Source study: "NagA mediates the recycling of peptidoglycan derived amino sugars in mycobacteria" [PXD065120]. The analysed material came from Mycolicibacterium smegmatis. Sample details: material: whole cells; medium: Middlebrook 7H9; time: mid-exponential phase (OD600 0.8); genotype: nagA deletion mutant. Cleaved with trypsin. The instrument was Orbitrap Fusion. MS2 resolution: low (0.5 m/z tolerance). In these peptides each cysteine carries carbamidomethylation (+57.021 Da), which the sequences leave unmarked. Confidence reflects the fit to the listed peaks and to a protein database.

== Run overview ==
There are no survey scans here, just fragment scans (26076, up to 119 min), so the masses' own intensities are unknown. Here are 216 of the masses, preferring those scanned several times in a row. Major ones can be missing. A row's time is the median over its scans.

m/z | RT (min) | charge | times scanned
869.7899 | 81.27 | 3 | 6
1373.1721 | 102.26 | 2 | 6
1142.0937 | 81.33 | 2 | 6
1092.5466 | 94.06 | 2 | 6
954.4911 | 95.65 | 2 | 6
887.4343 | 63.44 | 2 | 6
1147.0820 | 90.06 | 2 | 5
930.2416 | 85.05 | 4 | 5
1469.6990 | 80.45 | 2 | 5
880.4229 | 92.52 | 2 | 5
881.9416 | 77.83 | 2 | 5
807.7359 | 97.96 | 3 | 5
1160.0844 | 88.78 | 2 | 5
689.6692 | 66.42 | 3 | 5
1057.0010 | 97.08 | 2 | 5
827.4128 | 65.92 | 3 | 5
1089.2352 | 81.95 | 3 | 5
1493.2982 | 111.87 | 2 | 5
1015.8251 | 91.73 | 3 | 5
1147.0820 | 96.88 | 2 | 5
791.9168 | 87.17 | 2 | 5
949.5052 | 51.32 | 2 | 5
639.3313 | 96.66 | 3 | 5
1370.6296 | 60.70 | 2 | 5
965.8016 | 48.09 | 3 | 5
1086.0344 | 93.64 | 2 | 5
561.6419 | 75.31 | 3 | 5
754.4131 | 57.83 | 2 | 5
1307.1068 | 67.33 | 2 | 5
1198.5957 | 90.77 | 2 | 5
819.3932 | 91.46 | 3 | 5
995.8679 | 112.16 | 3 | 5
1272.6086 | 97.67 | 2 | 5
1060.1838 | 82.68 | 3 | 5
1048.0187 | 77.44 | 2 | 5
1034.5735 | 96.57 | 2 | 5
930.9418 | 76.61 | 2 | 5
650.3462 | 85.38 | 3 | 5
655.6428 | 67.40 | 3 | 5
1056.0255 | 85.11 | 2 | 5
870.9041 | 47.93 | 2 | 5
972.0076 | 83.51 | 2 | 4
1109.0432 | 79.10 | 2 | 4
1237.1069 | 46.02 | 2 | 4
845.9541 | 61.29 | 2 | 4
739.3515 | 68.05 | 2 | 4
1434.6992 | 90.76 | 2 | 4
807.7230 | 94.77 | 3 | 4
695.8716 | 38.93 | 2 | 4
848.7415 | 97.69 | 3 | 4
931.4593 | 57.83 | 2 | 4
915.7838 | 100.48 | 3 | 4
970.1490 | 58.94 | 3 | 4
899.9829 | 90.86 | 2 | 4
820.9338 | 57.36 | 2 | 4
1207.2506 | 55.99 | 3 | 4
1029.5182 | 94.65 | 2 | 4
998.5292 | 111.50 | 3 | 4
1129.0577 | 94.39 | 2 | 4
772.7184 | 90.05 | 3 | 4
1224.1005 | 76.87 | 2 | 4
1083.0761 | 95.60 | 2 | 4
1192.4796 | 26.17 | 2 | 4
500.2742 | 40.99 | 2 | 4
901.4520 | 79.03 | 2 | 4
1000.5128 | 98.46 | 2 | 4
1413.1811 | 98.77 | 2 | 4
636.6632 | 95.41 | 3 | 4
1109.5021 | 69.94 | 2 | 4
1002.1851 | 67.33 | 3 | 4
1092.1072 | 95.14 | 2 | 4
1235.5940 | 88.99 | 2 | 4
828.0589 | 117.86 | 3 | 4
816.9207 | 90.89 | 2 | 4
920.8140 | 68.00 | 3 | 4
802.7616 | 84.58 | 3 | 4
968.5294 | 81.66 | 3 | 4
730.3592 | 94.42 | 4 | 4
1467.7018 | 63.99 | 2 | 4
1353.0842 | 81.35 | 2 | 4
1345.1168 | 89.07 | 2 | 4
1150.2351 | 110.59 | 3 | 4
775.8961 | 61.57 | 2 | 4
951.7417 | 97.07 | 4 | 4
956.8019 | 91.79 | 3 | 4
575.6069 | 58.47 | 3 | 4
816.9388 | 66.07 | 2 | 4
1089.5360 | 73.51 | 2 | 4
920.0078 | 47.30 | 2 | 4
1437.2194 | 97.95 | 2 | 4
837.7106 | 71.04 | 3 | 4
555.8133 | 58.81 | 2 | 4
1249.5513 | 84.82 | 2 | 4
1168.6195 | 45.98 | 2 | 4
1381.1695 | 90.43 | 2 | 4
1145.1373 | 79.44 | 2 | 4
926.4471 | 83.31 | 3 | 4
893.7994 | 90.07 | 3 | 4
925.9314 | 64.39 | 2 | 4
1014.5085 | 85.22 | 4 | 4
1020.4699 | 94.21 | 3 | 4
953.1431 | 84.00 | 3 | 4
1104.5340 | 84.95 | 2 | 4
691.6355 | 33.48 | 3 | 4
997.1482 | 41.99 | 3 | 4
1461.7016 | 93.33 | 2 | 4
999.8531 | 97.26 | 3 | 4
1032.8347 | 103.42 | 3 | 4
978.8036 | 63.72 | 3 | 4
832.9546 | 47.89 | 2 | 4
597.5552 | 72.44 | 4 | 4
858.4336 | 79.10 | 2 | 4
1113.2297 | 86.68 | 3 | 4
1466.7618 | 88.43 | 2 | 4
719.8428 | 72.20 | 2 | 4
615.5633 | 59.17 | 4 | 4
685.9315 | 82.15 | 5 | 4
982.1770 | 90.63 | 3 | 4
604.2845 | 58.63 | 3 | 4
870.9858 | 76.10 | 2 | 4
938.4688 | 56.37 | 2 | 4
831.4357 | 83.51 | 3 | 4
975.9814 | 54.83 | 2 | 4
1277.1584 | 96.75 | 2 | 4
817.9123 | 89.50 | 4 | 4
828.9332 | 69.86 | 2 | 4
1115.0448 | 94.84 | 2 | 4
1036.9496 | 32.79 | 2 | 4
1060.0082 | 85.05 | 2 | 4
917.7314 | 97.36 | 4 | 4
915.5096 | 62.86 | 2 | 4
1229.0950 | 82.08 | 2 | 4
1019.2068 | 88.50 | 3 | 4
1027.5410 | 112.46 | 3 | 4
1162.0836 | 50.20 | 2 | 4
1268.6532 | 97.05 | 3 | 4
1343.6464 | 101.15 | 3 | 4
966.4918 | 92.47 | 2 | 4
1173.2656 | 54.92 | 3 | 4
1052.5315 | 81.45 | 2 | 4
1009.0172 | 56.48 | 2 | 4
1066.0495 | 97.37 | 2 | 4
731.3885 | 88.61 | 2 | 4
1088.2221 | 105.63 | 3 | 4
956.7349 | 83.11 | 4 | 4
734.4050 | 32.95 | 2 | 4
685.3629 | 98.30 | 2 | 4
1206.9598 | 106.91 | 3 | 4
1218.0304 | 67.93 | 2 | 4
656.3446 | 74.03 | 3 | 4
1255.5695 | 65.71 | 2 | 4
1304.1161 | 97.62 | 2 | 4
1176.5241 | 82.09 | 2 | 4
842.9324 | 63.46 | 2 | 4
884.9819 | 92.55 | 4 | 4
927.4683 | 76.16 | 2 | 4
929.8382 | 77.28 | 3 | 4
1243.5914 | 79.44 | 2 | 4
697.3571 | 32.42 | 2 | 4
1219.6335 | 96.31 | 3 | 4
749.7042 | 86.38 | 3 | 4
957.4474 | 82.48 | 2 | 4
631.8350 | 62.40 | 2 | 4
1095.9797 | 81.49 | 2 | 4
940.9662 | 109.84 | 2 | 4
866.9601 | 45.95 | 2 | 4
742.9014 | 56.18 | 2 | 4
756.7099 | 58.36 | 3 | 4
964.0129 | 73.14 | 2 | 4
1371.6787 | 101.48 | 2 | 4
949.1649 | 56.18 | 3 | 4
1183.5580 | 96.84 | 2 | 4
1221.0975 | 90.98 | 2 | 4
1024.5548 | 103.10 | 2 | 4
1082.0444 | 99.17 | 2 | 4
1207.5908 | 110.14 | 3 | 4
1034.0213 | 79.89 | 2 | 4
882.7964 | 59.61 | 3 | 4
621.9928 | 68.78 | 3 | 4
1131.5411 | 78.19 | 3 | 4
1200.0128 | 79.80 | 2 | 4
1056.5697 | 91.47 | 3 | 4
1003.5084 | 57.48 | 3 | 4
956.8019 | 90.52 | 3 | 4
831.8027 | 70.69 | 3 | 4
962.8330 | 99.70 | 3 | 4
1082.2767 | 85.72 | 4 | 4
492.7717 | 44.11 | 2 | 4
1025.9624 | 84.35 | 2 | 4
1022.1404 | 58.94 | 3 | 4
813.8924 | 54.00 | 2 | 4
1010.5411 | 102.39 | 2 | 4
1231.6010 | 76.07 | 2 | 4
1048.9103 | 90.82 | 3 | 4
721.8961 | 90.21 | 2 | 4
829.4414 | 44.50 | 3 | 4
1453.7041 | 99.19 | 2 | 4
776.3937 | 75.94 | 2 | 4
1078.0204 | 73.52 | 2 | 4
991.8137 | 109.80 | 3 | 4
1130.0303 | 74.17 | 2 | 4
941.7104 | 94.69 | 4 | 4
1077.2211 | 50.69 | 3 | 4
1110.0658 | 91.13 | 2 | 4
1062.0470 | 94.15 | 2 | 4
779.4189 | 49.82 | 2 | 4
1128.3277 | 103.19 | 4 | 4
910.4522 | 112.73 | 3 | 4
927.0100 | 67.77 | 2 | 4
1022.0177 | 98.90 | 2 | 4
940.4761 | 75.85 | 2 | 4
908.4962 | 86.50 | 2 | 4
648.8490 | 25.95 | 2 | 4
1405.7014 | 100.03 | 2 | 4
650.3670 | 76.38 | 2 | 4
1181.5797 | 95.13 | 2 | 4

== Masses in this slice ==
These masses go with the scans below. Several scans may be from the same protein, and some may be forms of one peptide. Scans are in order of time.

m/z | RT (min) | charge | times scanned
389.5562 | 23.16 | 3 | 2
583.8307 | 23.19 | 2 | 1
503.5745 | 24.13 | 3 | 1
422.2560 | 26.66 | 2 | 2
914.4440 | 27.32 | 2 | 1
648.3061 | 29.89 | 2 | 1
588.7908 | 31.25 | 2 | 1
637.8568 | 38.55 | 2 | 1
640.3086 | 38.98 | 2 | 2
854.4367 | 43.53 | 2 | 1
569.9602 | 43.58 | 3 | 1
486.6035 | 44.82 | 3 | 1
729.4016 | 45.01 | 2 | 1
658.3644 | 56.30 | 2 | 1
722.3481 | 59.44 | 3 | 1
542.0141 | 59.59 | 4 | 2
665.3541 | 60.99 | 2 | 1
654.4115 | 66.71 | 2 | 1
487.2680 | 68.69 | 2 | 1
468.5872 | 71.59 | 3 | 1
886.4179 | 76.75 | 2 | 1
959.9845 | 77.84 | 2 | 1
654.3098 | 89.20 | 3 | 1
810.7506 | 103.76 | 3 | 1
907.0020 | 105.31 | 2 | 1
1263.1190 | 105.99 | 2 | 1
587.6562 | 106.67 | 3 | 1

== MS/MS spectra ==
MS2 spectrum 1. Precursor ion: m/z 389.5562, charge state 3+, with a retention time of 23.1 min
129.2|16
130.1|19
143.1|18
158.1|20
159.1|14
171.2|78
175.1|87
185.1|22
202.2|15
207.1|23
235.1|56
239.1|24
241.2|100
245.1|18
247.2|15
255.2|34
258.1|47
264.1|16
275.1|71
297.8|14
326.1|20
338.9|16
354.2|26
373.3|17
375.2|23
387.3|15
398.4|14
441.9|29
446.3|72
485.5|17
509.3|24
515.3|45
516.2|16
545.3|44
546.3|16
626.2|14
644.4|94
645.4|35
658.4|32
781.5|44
Matched peaks: 158.1 y1-NH3, 175.1 y1, 241.2 b6^3, 245.1 y2-NH3, 247.2 a2, 255.2 b4^2, 275.1 b2, 354.2 b3-H2O, 375.2 y3, 398.4 y7^2, 446.3 y4, 509.3 b4, 515.3 y9^2, 545.3 y5, 546.3 y5 isotope, 658.4 y6
Assignment: HHPHLVALSR (prob. 99%)
Protein: Peptidase M20 domain-containing protein 2 (MSMEG_1679, A0QT17)

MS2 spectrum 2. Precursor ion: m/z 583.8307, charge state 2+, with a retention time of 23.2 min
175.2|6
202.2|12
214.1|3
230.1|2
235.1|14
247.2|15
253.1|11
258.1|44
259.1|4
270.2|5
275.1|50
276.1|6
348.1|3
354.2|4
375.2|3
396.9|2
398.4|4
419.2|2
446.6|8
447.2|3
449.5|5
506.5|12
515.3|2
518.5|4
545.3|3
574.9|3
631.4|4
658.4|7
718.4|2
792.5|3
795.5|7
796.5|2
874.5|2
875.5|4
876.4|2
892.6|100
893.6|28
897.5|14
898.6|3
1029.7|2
Same neutral mass as scan 1, at another charge and at about the same time. The peaks in common include scan 1's b2, y1, y3, y5, y6, y7^2 and y9^2.
Matched peaks: 175.2 y1, 247.2 a2, 275.1 b2, 354.2 b3-H2O, 375.2 y3, 398.4 y7^2, 446.6 y8^2, 506.5 y9-H2O^2, 515.3 y9^2, 545.3 y5, 574.9 precursor-H2O^2, 658.4 y6, 792.5 b7, 795.5 y7, 796.5 y7 isotope, 874.5 y8-H2O, 875.5 y8-NH3, 876.4 y8-NH3 isotope, 892.6 y8, 893.6 y8 isotope
Assignment: HHPHLVALSR (prob. 99%)
Protein: Peptidase M20 domain-containing protein 2 (MSMEG_1679, A0QT17)

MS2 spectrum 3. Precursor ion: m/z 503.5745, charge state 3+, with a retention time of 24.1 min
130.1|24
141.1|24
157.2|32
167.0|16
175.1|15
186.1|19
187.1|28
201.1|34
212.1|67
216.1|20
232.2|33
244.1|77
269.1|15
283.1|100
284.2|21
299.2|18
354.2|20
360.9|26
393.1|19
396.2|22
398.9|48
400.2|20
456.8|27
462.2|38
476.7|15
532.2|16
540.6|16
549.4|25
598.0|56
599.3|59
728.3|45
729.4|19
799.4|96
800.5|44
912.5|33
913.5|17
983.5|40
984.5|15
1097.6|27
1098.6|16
Matched peaks: 157.2 y1-H2O, 175.1 y1, 216.1 a3, 232.2 y2, 244.1 b3, 299.2 b7^2, 398.9 y11^3, 400.2 y7^2, 456.8 y8^2, 462.2 y4, 549.4 y10^2, 598.0 y11^2, 599.3 y5, 728.3 y6, 729.4 y6 isotope, 799.4 y7, 800.5 y7 isotope, 912.5 y8, 913.5 y8 isotope, 983.5 y9, 984.5 y9 isotope, 1097.6 y10, 1098.6 y10 isotope
Assignment: GGEAPNAIAEHTEGR (prob. 99%)
Protein: Peptidase M20 domain-containing protein 2 (MSMEG_1679, A0QT17)

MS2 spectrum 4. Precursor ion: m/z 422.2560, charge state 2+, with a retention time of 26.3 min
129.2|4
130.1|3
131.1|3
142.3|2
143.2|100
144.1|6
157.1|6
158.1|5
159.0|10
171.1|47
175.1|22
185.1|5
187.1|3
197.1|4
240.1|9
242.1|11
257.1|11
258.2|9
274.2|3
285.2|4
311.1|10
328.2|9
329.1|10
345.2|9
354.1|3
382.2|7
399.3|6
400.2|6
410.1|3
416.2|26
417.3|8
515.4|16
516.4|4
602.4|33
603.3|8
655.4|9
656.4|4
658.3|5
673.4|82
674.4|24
Matched peaks: 143.2 a2, 157.1 y1-H2O, 171.1 b2, 175.1 y1, 242.1 b3, 257.1 y2-NH3, 274.2 y2, 311.1 b4-H2O, 328.2 y3-NH3 or y7-H2O^2, 329.1 b4, 345.2 y3, 399.3 y4-NH3, 400.2 a5, 410.1 b5-H2O, 416.2 y4, 417.3 y4 isotope, 515.4 y5, 516.4 y5 isotope, 602.4 y6, 603.3 y6 isotope, 655.4 y7-H2O, 673.4 y7, 674.4 y7 isotope
Assignment: AVASVAAVR (prob. 99%)
Protein: Mandelate racemase/muconate lactonizing protein (Galactonate dehydratase) (MSMEI_6017, I7GG66)

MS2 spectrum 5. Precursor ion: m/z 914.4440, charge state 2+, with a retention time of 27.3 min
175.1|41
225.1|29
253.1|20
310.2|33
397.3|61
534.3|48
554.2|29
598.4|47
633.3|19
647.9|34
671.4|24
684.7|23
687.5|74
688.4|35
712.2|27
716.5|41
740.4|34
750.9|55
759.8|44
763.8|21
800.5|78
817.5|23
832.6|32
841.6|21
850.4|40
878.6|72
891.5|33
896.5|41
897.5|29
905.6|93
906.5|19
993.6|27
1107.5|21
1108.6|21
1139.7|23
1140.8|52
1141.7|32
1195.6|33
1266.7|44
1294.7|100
Matched peaks: 310.2 y2, 397.3 y3, 534.3 y4, 598.4 b11^2, 633.3 y5, 647.9 b12^2, 716.5 b13^2, 817.5 y7-H2O, 878.6 b8, 905.6 precursor-H2O^2, 993.6 b9, 1107.5 b10-NH3, 1195.6 b11, 1294.7 b12
Assignment: EAIHDGRVDMAVHSYK (prob. 99%)
Protein: Porphobilinogen deaminase (hemC, A0QR18)

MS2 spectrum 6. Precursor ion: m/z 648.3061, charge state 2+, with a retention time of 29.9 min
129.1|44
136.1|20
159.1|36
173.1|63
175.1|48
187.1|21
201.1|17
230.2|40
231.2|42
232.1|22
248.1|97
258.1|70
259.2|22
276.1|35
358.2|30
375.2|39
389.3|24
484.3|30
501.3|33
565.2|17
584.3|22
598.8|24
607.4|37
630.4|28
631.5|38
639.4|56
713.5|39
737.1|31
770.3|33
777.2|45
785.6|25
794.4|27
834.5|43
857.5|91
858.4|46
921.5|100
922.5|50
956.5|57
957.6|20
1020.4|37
Matched peaks: 175.1 y1, 248.1 a2, 258.1 b2-H2O, 276.1 b2, 375.2 b3, 389.3 y7^2, 501.3 b5-H2O, 565.2 y5, 584.3 y11^2, 639.4 precursor-H2O^2, 777.2 y7, 834.5 y8, 921.5 y9, 922.5 y9 isotope, 1020.4 y10
Assignment: QFVSGPDTAM(+15.99)AR (prob. 99%)
Protein: Peptidase M20 domain-containing protein 2 (MSMEG_1679, A0QT17)

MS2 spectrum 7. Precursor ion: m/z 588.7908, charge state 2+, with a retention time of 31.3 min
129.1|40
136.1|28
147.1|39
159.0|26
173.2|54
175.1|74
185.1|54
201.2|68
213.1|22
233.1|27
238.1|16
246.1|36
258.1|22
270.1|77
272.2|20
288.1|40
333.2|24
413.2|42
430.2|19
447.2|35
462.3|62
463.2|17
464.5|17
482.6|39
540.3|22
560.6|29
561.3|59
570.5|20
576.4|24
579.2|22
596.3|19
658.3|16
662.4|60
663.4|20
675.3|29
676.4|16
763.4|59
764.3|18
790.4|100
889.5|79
Matched peaks: 129.1 y1-H2O, 147.1 a2 or y1, 175.1 b2, 270.1 b3-H2O, 288.1 b3, 333.2 y3, 430.2 y4-NH3, 447.2 y4, 576.4 y5, 658.3 y6-NH3, 675.3 y6, 676.4 y6 isotope, 790.4 y7, 889.5 y8
Assignment: SSIVDVENGEK (prob. 99%)
Protein: AP endonuclease, family protein 2 (MSMEG_6790, A0R760)

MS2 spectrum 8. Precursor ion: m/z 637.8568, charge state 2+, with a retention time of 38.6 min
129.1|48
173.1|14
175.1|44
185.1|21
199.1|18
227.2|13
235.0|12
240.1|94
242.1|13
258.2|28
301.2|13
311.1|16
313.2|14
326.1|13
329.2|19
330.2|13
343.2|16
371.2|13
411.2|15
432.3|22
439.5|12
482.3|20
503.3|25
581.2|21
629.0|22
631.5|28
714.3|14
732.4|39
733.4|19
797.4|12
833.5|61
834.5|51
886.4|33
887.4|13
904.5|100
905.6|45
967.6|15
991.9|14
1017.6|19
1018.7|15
Matched peaks: 175.1 y1, 240.1 b3-H2O, 258.2 b3, 343.2 a4, 371.2 b4, 432.3 y4, 503.3 y5, 629.0 precursor-H2O^2, 631.5 y6, 732.4 y7, 733.4 y7 isotope, 833.5 y8, 904.5 y9, 905.6 y9 isotope, 1017.6 y10, 1018.7 y10 isotope
Assignment: GSLLATTQAGTVR (prob. 99%)
Protein: Porphobilinogen deaminase (hemC, A0QR18)

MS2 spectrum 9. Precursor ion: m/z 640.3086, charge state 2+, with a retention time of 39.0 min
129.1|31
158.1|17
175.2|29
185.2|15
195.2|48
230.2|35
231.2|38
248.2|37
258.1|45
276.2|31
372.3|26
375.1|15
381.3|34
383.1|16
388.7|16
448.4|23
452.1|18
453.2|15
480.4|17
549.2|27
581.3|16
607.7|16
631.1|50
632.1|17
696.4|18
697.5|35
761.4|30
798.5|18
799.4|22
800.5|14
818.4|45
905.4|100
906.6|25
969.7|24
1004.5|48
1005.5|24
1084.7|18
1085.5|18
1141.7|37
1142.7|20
Relative to scan 6, the neutral mass is about 16.00 Da lighter. Recurring here: that scan's b2, b3 and y1. Moved by the same mass, divided by the ion's charge: that scan's y5 to 549.2, y7 to 761.4, y7^2 to 381.3, y8 to 818.4, y9 to 905.4.
Matched peaks: 158.1 y1-NH3, 175.2 y1, 248.2 a2, 258.1 b2-H2O, 276.2 b2, 372.3 y7-H2O^2, 375.1 b3, 381.3 y7^2, 448.4 y4, 549.2 y5, 631.1 precursor-H2O^2, 761.4 y7, 818.4 y8, 905.4 y9, 906.6 y9 isotope, 1004.5 y10, 1005.5 y10 isotope
Assignment: QFVSGPDTAMAR (prob. 99%)
Protein: Peptidase M20 domain-containing protein 2 (MSMEG_1679, A0QT17)

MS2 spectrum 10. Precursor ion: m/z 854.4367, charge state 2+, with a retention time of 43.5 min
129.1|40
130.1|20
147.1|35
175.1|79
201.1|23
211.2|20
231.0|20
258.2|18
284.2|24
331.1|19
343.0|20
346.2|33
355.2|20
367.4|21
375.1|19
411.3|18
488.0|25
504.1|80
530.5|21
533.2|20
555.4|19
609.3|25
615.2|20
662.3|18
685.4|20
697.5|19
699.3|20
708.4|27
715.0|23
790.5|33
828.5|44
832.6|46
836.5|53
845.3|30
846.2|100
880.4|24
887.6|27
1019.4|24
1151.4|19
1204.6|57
Matched peaks: 129.1 a1, 175.1 y1, 504.1 y4, 699.3 b7, 828.5 b8, 845.3 precursor-H2O^2, 846.2 precursor-NH3^2, 880.4 y8, 1204.6 b12
Assignment: RVASTLAEGGFDVTER (prob. 90%)
Protein: Peptidase M20 domain-containing protein 2 (MSMEG_1679, A0QT17)

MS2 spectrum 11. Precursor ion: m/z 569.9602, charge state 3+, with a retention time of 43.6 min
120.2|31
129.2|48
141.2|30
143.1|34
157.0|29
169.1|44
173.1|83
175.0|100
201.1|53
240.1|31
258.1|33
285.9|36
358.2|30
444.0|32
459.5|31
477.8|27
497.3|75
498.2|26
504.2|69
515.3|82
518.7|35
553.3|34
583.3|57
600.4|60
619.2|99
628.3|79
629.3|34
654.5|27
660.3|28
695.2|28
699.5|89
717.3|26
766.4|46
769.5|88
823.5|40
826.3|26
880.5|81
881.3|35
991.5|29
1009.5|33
The same neutral mass as scan 10, in a different charge state and at about the same time. Recurring here: that scan's b7, y1, y4 and y8.
Matched peaks: 120.2 imm(F), 175.0 y1, 497.3 b5-H2O, 498.2 b5-H2O isotope, 504.2 y4, 515.3 b5, 619.2 y5, 628.3 b6, 629.3 b6 isotope, 699.5 b7, 766.4 y6, 823.5 y7, 880.5 y8, 881.3 y8 isotope, 991.5 y9-H2O, 1009.5 y9
Assignment: RVASTLAEGGFDVTER (prob. 99%)
Protein: Peptidase M20 domain-containing protein 2 (MSMEG_1679, A0QT17)

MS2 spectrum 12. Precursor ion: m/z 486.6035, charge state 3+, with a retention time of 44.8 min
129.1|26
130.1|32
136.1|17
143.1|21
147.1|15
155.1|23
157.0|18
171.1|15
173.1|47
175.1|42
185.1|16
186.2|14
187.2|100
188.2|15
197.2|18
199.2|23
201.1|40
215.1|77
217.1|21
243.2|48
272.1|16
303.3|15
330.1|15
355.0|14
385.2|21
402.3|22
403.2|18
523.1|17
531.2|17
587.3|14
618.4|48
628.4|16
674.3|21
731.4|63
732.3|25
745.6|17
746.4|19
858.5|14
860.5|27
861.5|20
Matched peaks: 129.1 y1-H2O, 130.1 y1-NH3, 147.1 y1, 173.1 a2, 201.1 b2, 303.3 y2, 674.3 y5, 745.6 y6, 858.5 y7
Assignment: AETLGQLAEIERK (prob. 99%)
Protein: Peptidase M20 domain-containing protein 2 (MSMEG_1679, A0QT17)

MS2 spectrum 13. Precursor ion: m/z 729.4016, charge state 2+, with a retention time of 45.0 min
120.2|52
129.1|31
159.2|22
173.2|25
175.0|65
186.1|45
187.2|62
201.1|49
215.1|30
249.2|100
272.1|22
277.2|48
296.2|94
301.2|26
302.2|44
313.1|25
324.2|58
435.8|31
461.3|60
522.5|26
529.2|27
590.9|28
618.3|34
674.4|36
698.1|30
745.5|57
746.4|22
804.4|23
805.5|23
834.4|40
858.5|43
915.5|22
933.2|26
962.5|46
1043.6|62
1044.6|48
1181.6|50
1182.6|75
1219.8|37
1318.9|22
Same neutral mass as scan 12, in a different charge state and at about the same time. Shared peaks include scan 12's b2, y5, y6 and y7.
Matched peaks: 129.1 y1-H2O, 173.2 a2, 201.1 b2, 302.2 b3, 522.5 y9^2, 674.4 y5, 745.5 y6, 746.4 y6 isotope, 858.5 y7, 1043.6 y9, 1044.6 y9 isotope
Assignment: AETLGQLAEIERK (prob. 99%)
Protein: Peptidase M20 domain-containing protein 2 (MSMEG_1679, A0QT17)

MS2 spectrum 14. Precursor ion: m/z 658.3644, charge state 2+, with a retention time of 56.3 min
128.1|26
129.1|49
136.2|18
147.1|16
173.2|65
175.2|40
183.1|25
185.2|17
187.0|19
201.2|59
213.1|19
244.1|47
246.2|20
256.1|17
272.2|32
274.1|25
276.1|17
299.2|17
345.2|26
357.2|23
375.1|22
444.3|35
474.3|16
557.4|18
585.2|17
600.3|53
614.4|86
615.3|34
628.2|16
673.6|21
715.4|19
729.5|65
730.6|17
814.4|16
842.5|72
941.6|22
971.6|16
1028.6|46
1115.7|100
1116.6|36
Matched peaks: 173.2 a2, 175.2 y1, 183.1 b2-H2O, 201.2 b2, 246.2 y2, 345.2 b4 or y3, 444.3 y4, 474.3 b5, 557.4 y5, 614.4 y6, 615.3 y6 isotope, 729.5 y7, 730.6 y7 isotope, 842.5 y8, 971.6 y9 or b10, 1028.6 y10, 1115.7 y11, 1116.6 y11 isotope
Assignment: VTSGELDGIVVAR (prob. 99%)
Protein: Porphobilinogen deaminase (hemC, A0QR18)

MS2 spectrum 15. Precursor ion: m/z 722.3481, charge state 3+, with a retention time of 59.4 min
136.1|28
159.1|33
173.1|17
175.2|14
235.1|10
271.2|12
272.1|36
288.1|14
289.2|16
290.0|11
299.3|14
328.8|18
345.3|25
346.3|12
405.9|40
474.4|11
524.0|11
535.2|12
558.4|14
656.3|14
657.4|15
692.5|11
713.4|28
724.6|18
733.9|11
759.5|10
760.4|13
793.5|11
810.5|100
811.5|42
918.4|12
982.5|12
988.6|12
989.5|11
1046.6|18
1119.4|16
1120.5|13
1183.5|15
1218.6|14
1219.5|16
Matched peaks: 173.1 y3^2, 175.2 y1, 328.8 y6^2, 345.3 y3, 405.9 y8^2, 474.4 y9^2, 524.0 y10^2, 656.3 y6, 713.4 y7, 733.9 y14^2, 793.5 y8-NH3 or y15-H2O^2, 810.5 y8, 811.5 y8 isotope, 1046.6 y10, 1119.4 b11, 1120.5 b11 isotope, 1218.6 b12
Assignment: GGFDGQHFAAMVHPGPVDVAR (prob. 90%)
Protein: Peptidase M20 domain-containing protein 2 (MSMEG_1679, A0QT17)

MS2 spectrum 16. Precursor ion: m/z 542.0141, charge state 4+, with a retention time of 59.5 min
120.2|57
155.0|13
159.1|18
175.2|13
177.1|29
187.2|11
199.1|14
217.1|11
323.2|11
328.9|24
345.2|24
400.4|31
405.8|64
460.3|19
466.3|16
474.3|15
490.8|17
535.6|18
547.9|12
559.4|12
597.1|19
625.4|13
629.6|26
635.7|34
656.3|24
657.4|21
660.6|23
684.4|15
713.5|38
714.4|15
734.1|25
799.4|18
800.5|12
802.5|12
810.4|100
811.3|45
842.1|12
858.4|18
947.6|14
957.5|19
Same neutral mass as scan 15, at another charge and at about the same time. Shared peaks include that scan's y3, y6, y6^2, y7, y8, y8^2, y9^2 and y14^2.
Matched peaks: 120.2 imm(F), 175.2 y1, 328.9 y6^2, 345.2 y3, 405.8 y8^2, 460.3 y4, 474.3 y9^2, 559.4 y5, 597.1 y17^3, 635.7 y18^3, 656.3 y6, 660.6 y13^2, 684.4 y19^3, 713.5 y7, 714.4 y7 isotope, 734.1 y14^2, 802.5 y15^2, 810.4 y8, 811.3 y8 isotope, 947.6 y9
Assignment: GGFDGQHFAAMVHPGPVDVAR (prob. 99%)
Protein: Peptidase M20 domain-containing protein 2 (MSMEG_1679, A0QT17)

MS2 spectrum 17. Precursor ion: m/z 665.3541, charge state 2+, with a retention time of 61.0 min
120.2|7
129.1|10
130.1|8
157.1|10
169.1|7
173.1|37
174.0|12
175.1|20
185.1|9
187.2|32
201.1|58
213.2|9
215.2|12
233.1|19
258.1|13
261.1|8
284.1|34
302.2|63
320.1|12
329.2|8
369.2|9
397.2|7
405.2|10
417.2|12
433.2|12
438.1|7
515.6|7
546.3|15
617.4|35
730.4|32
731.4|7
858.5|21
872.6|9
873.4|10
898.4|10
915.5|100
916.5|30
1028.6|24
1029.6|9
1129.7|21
Compared with scan 13, this peptide measures about 128.10 Da lighter. Shared peaks include scan 13's b2 and b3. Shifted by that mass: that scan's y5 to 546.3 (y4 here), y6 to 617.4 (y5 here), y7 to 730.4 (y6 here), y9 to 915.5 (y8 here).
Matched peaks: 157.1 y1-H2O, 173.1 a2, 175.1 y1, 201.1 b2, 284.1 b3-H2O, 302.2 b3, 397.2 b4-H2O, 417.2 y3, 546.3 y4, 617.4 y5, 730.4 y6, 731.4 y6 isotope, 858.5 y7, 898.4 y8-NH3, 915.5 y8, 916.5 y8 isotope, 1028.6 y9, 1029.6 y9 isotope, 1129.7 y10
Assignment: AETLGQLAEIER (prob. 99%)
Protein: Peptidase M20 domain-containing protein 2 (MSMEG_1679, A0QT17)

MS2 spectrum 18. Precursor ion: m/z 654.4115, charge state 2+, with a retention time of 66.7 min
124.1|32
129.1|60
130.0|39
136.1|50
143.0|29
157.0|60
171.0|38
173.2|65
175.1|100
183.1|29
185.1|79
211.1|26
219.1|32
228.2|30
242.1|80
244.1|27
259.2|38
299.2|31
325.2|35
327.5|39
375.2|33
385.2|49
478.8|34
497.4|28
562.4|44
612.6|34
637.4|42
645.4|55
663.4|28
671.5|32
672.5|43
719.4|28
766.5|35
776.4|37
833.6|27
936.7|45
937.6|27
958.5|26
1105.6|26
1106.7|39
Matched peaks: 157.0 a2 or y1-H2O, 175.1 y1, 185.1 b2, 242.1 b3, 385.2 y3, 497.4 a6, 562.4 y10^2, 645.4 precursor-H2O^2, 1105.6 y10-H2O or a11
Assignment: ALGLGLEIRPLR (prob. 90%)
Protein: Porphobilinogen deaminase (hemC, A0QR18)

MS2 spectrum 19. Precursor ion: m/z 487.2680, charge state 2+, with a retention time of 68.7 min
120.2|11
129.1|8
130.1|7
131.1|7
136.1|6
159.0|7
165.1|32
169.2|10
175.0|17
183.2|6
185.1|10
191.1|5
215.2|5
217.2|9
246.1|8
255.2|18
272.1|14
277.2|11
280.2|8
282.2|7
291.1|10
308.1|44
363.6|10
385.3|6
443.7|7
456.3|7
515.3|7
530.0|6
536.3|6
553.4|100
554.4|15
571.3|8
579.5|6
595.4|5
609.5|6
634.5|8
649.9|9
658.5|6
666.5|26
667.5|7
Matched peaks: 175.0 y1, 255.2 y2-NH3, 272.1 y2, 277.2 y5^2, 280.2 a2, 291.1 b2-NH3, 308.1 b2, 385.3 y3, 456.3 y4, 536.3 y5-NH3, 553.4 y5, 554.4 y5 isotope, 571.3 b5-H2O, 666.5 y6, 667.5 y6 isotope
Assignment: FCIPAIPR (prob. 99%)
Protein: Porphobilinogen deaminase (hemC, A0QR18)

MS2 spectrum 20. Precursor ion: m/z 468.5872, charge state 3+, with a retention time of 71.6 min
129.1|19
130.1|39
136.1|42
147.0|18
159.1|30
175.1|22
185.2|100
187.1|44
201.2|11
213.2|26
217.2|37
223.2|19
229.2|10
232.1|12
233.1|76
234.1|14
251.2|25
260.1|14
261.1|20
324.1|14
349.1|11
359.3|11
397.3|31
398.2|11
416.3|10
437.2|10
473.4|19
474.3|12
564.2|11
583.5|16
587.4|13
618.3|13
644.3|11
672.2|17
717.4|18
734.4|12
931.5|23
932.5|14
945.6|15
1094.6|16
Matched peaks: 129.1 y1-H2O, 130.1 y1-NH3, 136.1 imm(Y), 147.0 y1, 159.1 imm(W), 185.2 a2, 213.2 b2, 260.1 y2, 397.3 y3, 398.2 y3 isotope, 473.4 b4, 583.5 y4, 587.4 y9-H2O^2, 931.5 y7, 932.5 y7 isotope, 1094.6 y8
Assignment: VLPYSNFWHIK (prob. 99%)
Protein: AP endonuclease, family protein 2 (MSMEG_6790, A0R760)

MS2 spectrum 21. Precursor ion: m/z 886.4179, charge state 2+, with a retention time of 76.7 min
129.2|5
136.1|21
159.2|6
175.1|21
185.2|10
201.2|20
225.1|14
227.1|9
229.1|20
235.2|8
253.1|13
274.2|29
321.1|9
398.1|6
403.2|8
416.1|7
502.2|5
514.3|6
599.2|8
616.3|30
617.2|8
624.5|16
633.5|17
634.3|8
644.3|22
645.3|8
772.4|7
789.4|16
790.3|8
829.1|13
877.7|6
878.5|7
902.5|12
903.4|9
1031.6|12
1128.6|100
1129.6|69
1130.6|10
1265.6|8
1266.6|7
Matched peaks: 136.1 imm(Y), 159.2 imm(W), 175.1 y1, 201.2 a2, 229.1 b2, 274.2 y2, 403.2 y3, 514.3 y4-H2O, 616.3 a5, 624.5 y10-H2O^2, 633.5 y10^2, 644.3 b5, 645.3 b5 isotope, 789.4 y6, 790.3 y6 isotope, 829.1 y13^2, 902.5 y7, 1031.6 y8, 1128.6 y9, 1129.6 y9 isotope, 1265.6 y10, 1266.6 y10 isotope
Assignment: DLYDHPEIAWEEVR (prob. 99%)
Protein: Peptidase M20 domain-containing protein 2 (MSMEG_1679, A0QT17)

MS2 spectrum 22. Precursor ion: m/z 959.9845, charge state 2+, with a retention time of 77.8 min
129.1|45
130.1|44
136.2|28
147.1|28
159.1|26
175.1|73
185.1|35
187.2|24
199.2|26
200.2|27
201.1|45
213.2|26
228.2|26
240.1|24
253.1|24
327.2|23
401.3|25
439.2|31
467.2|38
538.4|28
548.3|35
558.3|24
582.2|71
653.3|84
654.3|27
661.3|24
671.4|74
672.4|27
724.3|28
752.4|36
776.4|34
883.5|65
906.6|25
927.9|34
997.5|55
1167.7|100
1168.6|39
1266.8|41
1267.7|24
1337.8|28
Matched peaks: 175.1 y1, 187.2 a2, 439.2 a4, 467.2 b4, 558.3 y5, 582.2 b5, 653.3 b6, 654.3 b6 isotope, 671.4 y6, 672.4 y6 isotope, 724.3 a7, 752.4 b7, 883.5 y8, 997.5 y9, 1167.7 y11, 1168.6 y11 isotope, 1266.8 y12, 1267.7 y12 isotope, 1337.8 y13
Assignment: DVDHDAVGLNPDLGNLVR (prob. 99%)
Protein: AP endonuclease, family protein 2 (MSMEG_6790, A0R760)

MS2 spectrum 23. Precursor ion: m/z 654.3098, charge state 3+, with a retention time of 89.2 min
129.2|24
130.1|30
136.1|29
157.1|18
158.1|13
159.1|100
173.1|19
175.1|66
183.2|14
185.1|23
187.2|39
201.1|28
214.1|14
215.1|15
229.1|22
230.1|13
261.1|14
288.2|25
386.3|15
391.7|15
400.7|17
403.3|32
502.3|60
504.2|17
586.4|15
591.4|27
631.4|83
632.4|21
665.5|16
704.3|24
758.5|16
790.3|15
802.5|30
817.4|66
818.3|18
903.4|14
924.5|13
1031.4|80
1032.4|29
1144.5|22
Matched peaks: 136.1 b3^2, 157.1 y1-H2O, 159.1 imm(W), 175.1 y1, 214.1 b2, 229.1 b4^2, 386.3 y3-NH3, 403.3 y3, 502.3 y4, 586.4 b5, 631.4 y5, 632.4 y5 isotope, 802.5 b7, 817.4 y6, 818.3 y6 isotope, 1031.4 b10, 1032.4 b10 isotope, 1144.5 b11
Assignment: GRGWETDGGDLWEVLDR (prob. 99%)
Protein: Phosphoribosyl isomerase A (priA, I7G8S0)

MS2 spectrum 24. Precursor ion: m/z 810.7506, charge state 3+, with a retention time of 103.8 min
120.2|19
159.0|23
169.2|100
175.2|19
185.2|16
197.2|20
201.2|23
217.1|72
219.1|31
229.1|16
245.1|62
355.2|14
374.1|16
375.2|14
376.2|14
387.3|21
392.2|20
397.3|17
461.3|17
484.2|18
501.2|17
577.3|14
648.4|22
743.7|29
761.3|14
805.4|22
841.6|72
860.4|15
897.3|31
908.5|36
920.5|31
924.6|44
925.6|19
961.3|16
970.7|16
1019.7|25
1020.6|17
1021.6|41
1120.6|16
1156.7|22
Matched peaks: 120.2 imm(F), 175.2 y1, 217.1 a2, 245.1 b2, 387.3 y3, 392.2 b3, 484.2 y4-H2O, 743.7 y13^2, 805.4 y7, 841.6 y15^2, 920.5 y8, 970.7 y17^2, 1019.7 y9, 1020.6 y9 isotope, 1156.7 y10
Assignment: LMFVEEPVLSEHVDGFVDVLR (prob. 99%)
Protein: Mandelate racemase/muconate lactonizing protein (Galactonate dehydratase) (MSMEI_6017, I7GG66)

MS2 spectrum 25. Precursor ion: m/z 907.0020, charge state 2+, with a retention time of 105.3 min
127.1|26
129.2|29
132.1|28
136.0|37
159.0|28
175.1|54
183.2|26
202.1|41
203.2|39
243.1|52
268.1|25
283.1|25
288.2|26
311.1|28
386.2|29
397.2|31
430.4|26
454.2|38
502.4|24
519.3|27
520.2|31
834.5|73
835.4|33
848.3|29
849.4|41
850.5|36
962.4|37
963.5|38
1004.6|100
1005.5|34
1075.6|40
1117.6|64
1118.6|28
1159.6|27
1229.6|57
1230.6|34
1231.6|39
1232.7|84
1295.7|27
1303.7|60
Matched peaks: 175.1 y1, 243.1 b2, 283.1 b3-NH3, 288.2 y2, 397.2 b4, 430.4 y4, 834.5 y8, 835.4 y8 isotope, 848.3 b9-H2O, 1004.6 y10, 1005.5 y10 isotope, 1117.6 y11, 1232.7 y12, 1303.7 y13
Assignment: NQGPIADIGIGVFTAALR (prob. 99%)
Protein: Porphobilinogen deaminase (hemC, A0QR18)

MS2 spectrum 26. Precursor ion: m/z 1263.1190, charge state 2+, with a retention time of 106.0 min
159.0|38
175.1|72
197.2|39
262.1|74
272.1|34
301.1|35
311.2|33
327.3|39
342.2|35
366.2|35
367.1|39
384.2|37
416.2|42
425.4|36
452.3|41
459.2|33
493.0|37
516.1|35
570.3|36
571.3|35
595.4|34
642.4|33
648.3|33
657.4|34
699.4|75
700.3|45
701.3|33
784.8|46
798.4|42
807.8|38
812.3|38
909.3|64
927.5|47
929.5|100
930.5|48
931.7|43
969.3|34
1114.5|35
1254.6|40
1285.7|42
Matched peaks: 159.0 imm(W), 175.1 y1, 262.1 y2, 272.1 a3, 648.3 y6, 699.4 b6, 812.3 b7, 909.3 b8-H2O, 927.5 b8, 929.5 y9, 930.5 y9 isotope, 1285.7 y12
Assignment: ELGFDHIDPTDAWVPLAALSDSR (prob. 90%)
Protein: AP endonuclease, family protein 2 (MSMEG_6790, A0R760)

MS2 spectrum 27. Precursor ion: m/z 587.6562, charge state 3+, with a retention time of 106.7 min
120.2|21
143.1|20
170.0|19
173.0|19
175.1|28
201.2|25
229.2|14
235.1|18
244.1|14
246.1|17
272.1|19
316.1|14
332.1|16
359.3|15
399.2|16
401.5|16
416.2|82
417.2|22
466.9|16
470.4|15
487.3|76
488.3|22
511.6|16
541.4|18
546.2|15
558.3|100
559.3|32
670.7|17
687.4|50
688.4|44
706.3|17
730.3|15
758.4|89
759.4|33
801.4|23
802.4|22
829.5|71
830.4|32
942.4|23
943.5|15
Matched peaks: 120.2 imm(F), 175.1 y1, 229.2 y2-NH3, 235.1 b2, 244.1 y5^2, 246.1 y2, 332.1 b3-H2O, 359.3 y3, 399.2 y4-NH3, 416.2 y4, 417.2 y4 isotope, 466.9 b9^2, 487.3 y5, 488.3 y5 isotope, 541.4 y6-NH3, 558.3 y6, 559.3 y6 isotope, 687.4 y7, 706.3 b7, 758.4 y8 or b16^2, 801.4 b8-H2O, 829.5 y9, 830.4 y9 isotope, 942.4 y10, 943.5 y10 isotope
Assignment: FSDLAATLLAAEAAGLAR (prob. 99%)
Protein: Acyl-CoA dehydrogenase (MSMEG_6041, A0R527)

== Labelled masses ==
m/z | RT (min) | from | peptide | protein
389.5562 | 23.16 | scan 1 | HHPHLVALSR | Peptidase M20 domain-containing protein 2 (A0QT17)
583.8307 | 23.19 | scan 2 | HHPHLVALSR | Peptidase M20 domain-containing protein 2 (A0QT17)
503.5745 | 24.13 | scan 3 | GGEAPNAIAEHTEGR | Peptidase M20 domain-containing protein 2 (A0QT17)
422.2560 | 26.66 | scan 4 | AVASVAAVR | Mandelate racemase/muconate lactonizing protein (Galactonate dehydratase) (I7GG66)
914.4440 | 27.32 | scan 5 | EAIHDGRVDMAVHSYK | hemC
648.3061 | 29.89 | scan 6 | QFVSGPDTAM(+15.99)AR | Peptidase M20 domain-containing protein 2 (A0QT17)
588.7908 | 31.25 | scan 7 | SSIVDVENGEK | AP endonuclease, family protein 2 (A0R760)
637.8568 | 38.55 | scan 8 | GSLLATTQAGTVR | hemC
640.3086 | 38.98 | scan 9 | QFVSGPDTAMAR | Peptidase M20 domain-containing protein 2 (A0QT17)
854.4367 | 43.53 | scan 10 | RVASTLAEGGFDVTER | Peptidase M20 domain-containing protein 2 (A0QT17)
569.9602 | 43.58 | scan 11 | RVASTLAEGGFDVTER | Peptidase M20 domain-containing protein 2 (A0QT17)
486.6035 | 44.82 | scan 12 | AETLGQLAEIERK | Peptidase M20 domain-containing protein 2 (A0QT17)
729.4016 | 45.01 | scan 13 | AETLGQLAEIERK | Peptidase M20 domain-containing protein 2 (A0QT17)
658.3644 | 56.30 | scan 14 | VTSGELDGIVVAR | hemC
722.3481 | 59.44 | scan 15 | GGFDGQHFAAMVHPGPVDVAR | Peptidase M20 domain-containing protein 2 (A0QT17)
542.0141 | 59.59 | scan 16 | GGFDGQHFAAMVHPGPVDVAR | Peptidase M20 domain-containing protein 2 (A0QT17)
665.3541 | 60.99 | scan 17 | AETLGQLAEIER | Peptidase M20 domain-containing protein 2 (A0QT17)
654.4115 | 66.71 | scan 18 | ALGLGLEIRPLR | hemC
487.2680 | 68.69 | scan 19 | FCIPAIPR | hemC
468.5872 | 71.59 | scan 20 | VLPYSNFWHIK | AP endonuclease, family protein 2 (A0R760)
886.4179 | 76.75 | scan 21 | DLYDHPEIAWEEVR | Peptidase M20 domain-containing protein 2 (A0QT17)
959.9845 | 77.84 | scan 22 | DVDHDAVGLNPDLGNLVR | AP endonuclease, family protein 2 (A0R760)
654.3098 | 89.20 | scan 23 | GRGWETDGGDLWEVLDR | priA
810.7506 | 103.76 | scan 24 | LMFVEEPVLSEHVDGFVDVLR | Mandelate racemase/muconate lactonizing protein (Galactonate dehydratase) (I7GG66)
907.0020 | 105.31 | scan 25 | NQGPIADIGIGVFTAALR | hemC
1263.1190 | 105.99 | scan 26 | ELGFDHIDPTDAWVPLAALSDSR | AP endonuclease, family protein 2 (A0R760)
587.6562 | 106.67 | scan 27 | FSDLAATLLAAEAAGLAR | Acyl-CoA dehydrogenase (A0R527)

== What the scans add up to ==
- Scans 1, 2, 3, 6, 9, 10, 11, 12, 13, 15, 16, 17 and 21: 8 peptides of Peptidase M20 domain-containing protein 2 (MSMEG_1679, A0QT17). These scans cover residues 15-38, 42-57, 140-160, 221-235, 240-252 and 300-311 of its 385 residues.
- Scans 4 and 24: 2 peptides of Mandelate racemase/muconate lactonizing protein (Galactonate dehydratase) (MSMEI_6017, I7GG66). These scans cover residues 163-171 and 205-225 of its 382 residues.
- Scans 5, 8, 14, 18, 19 and 25: 6 peptides of Porphobilinogen deaminase (hemC, A0QR18). These scans cover residues 15-27, 49-82, 92-99, 137-148 and 158-170 of its 318 residues.
- Scans 7, 20, 22 and 26: 4 peptides of AP endonuclease, family protein 2 (MSMEG_6790, A0R760). These scans cover residues 43-65, 88-98, 192-209 and 224-234 of its 306 residues.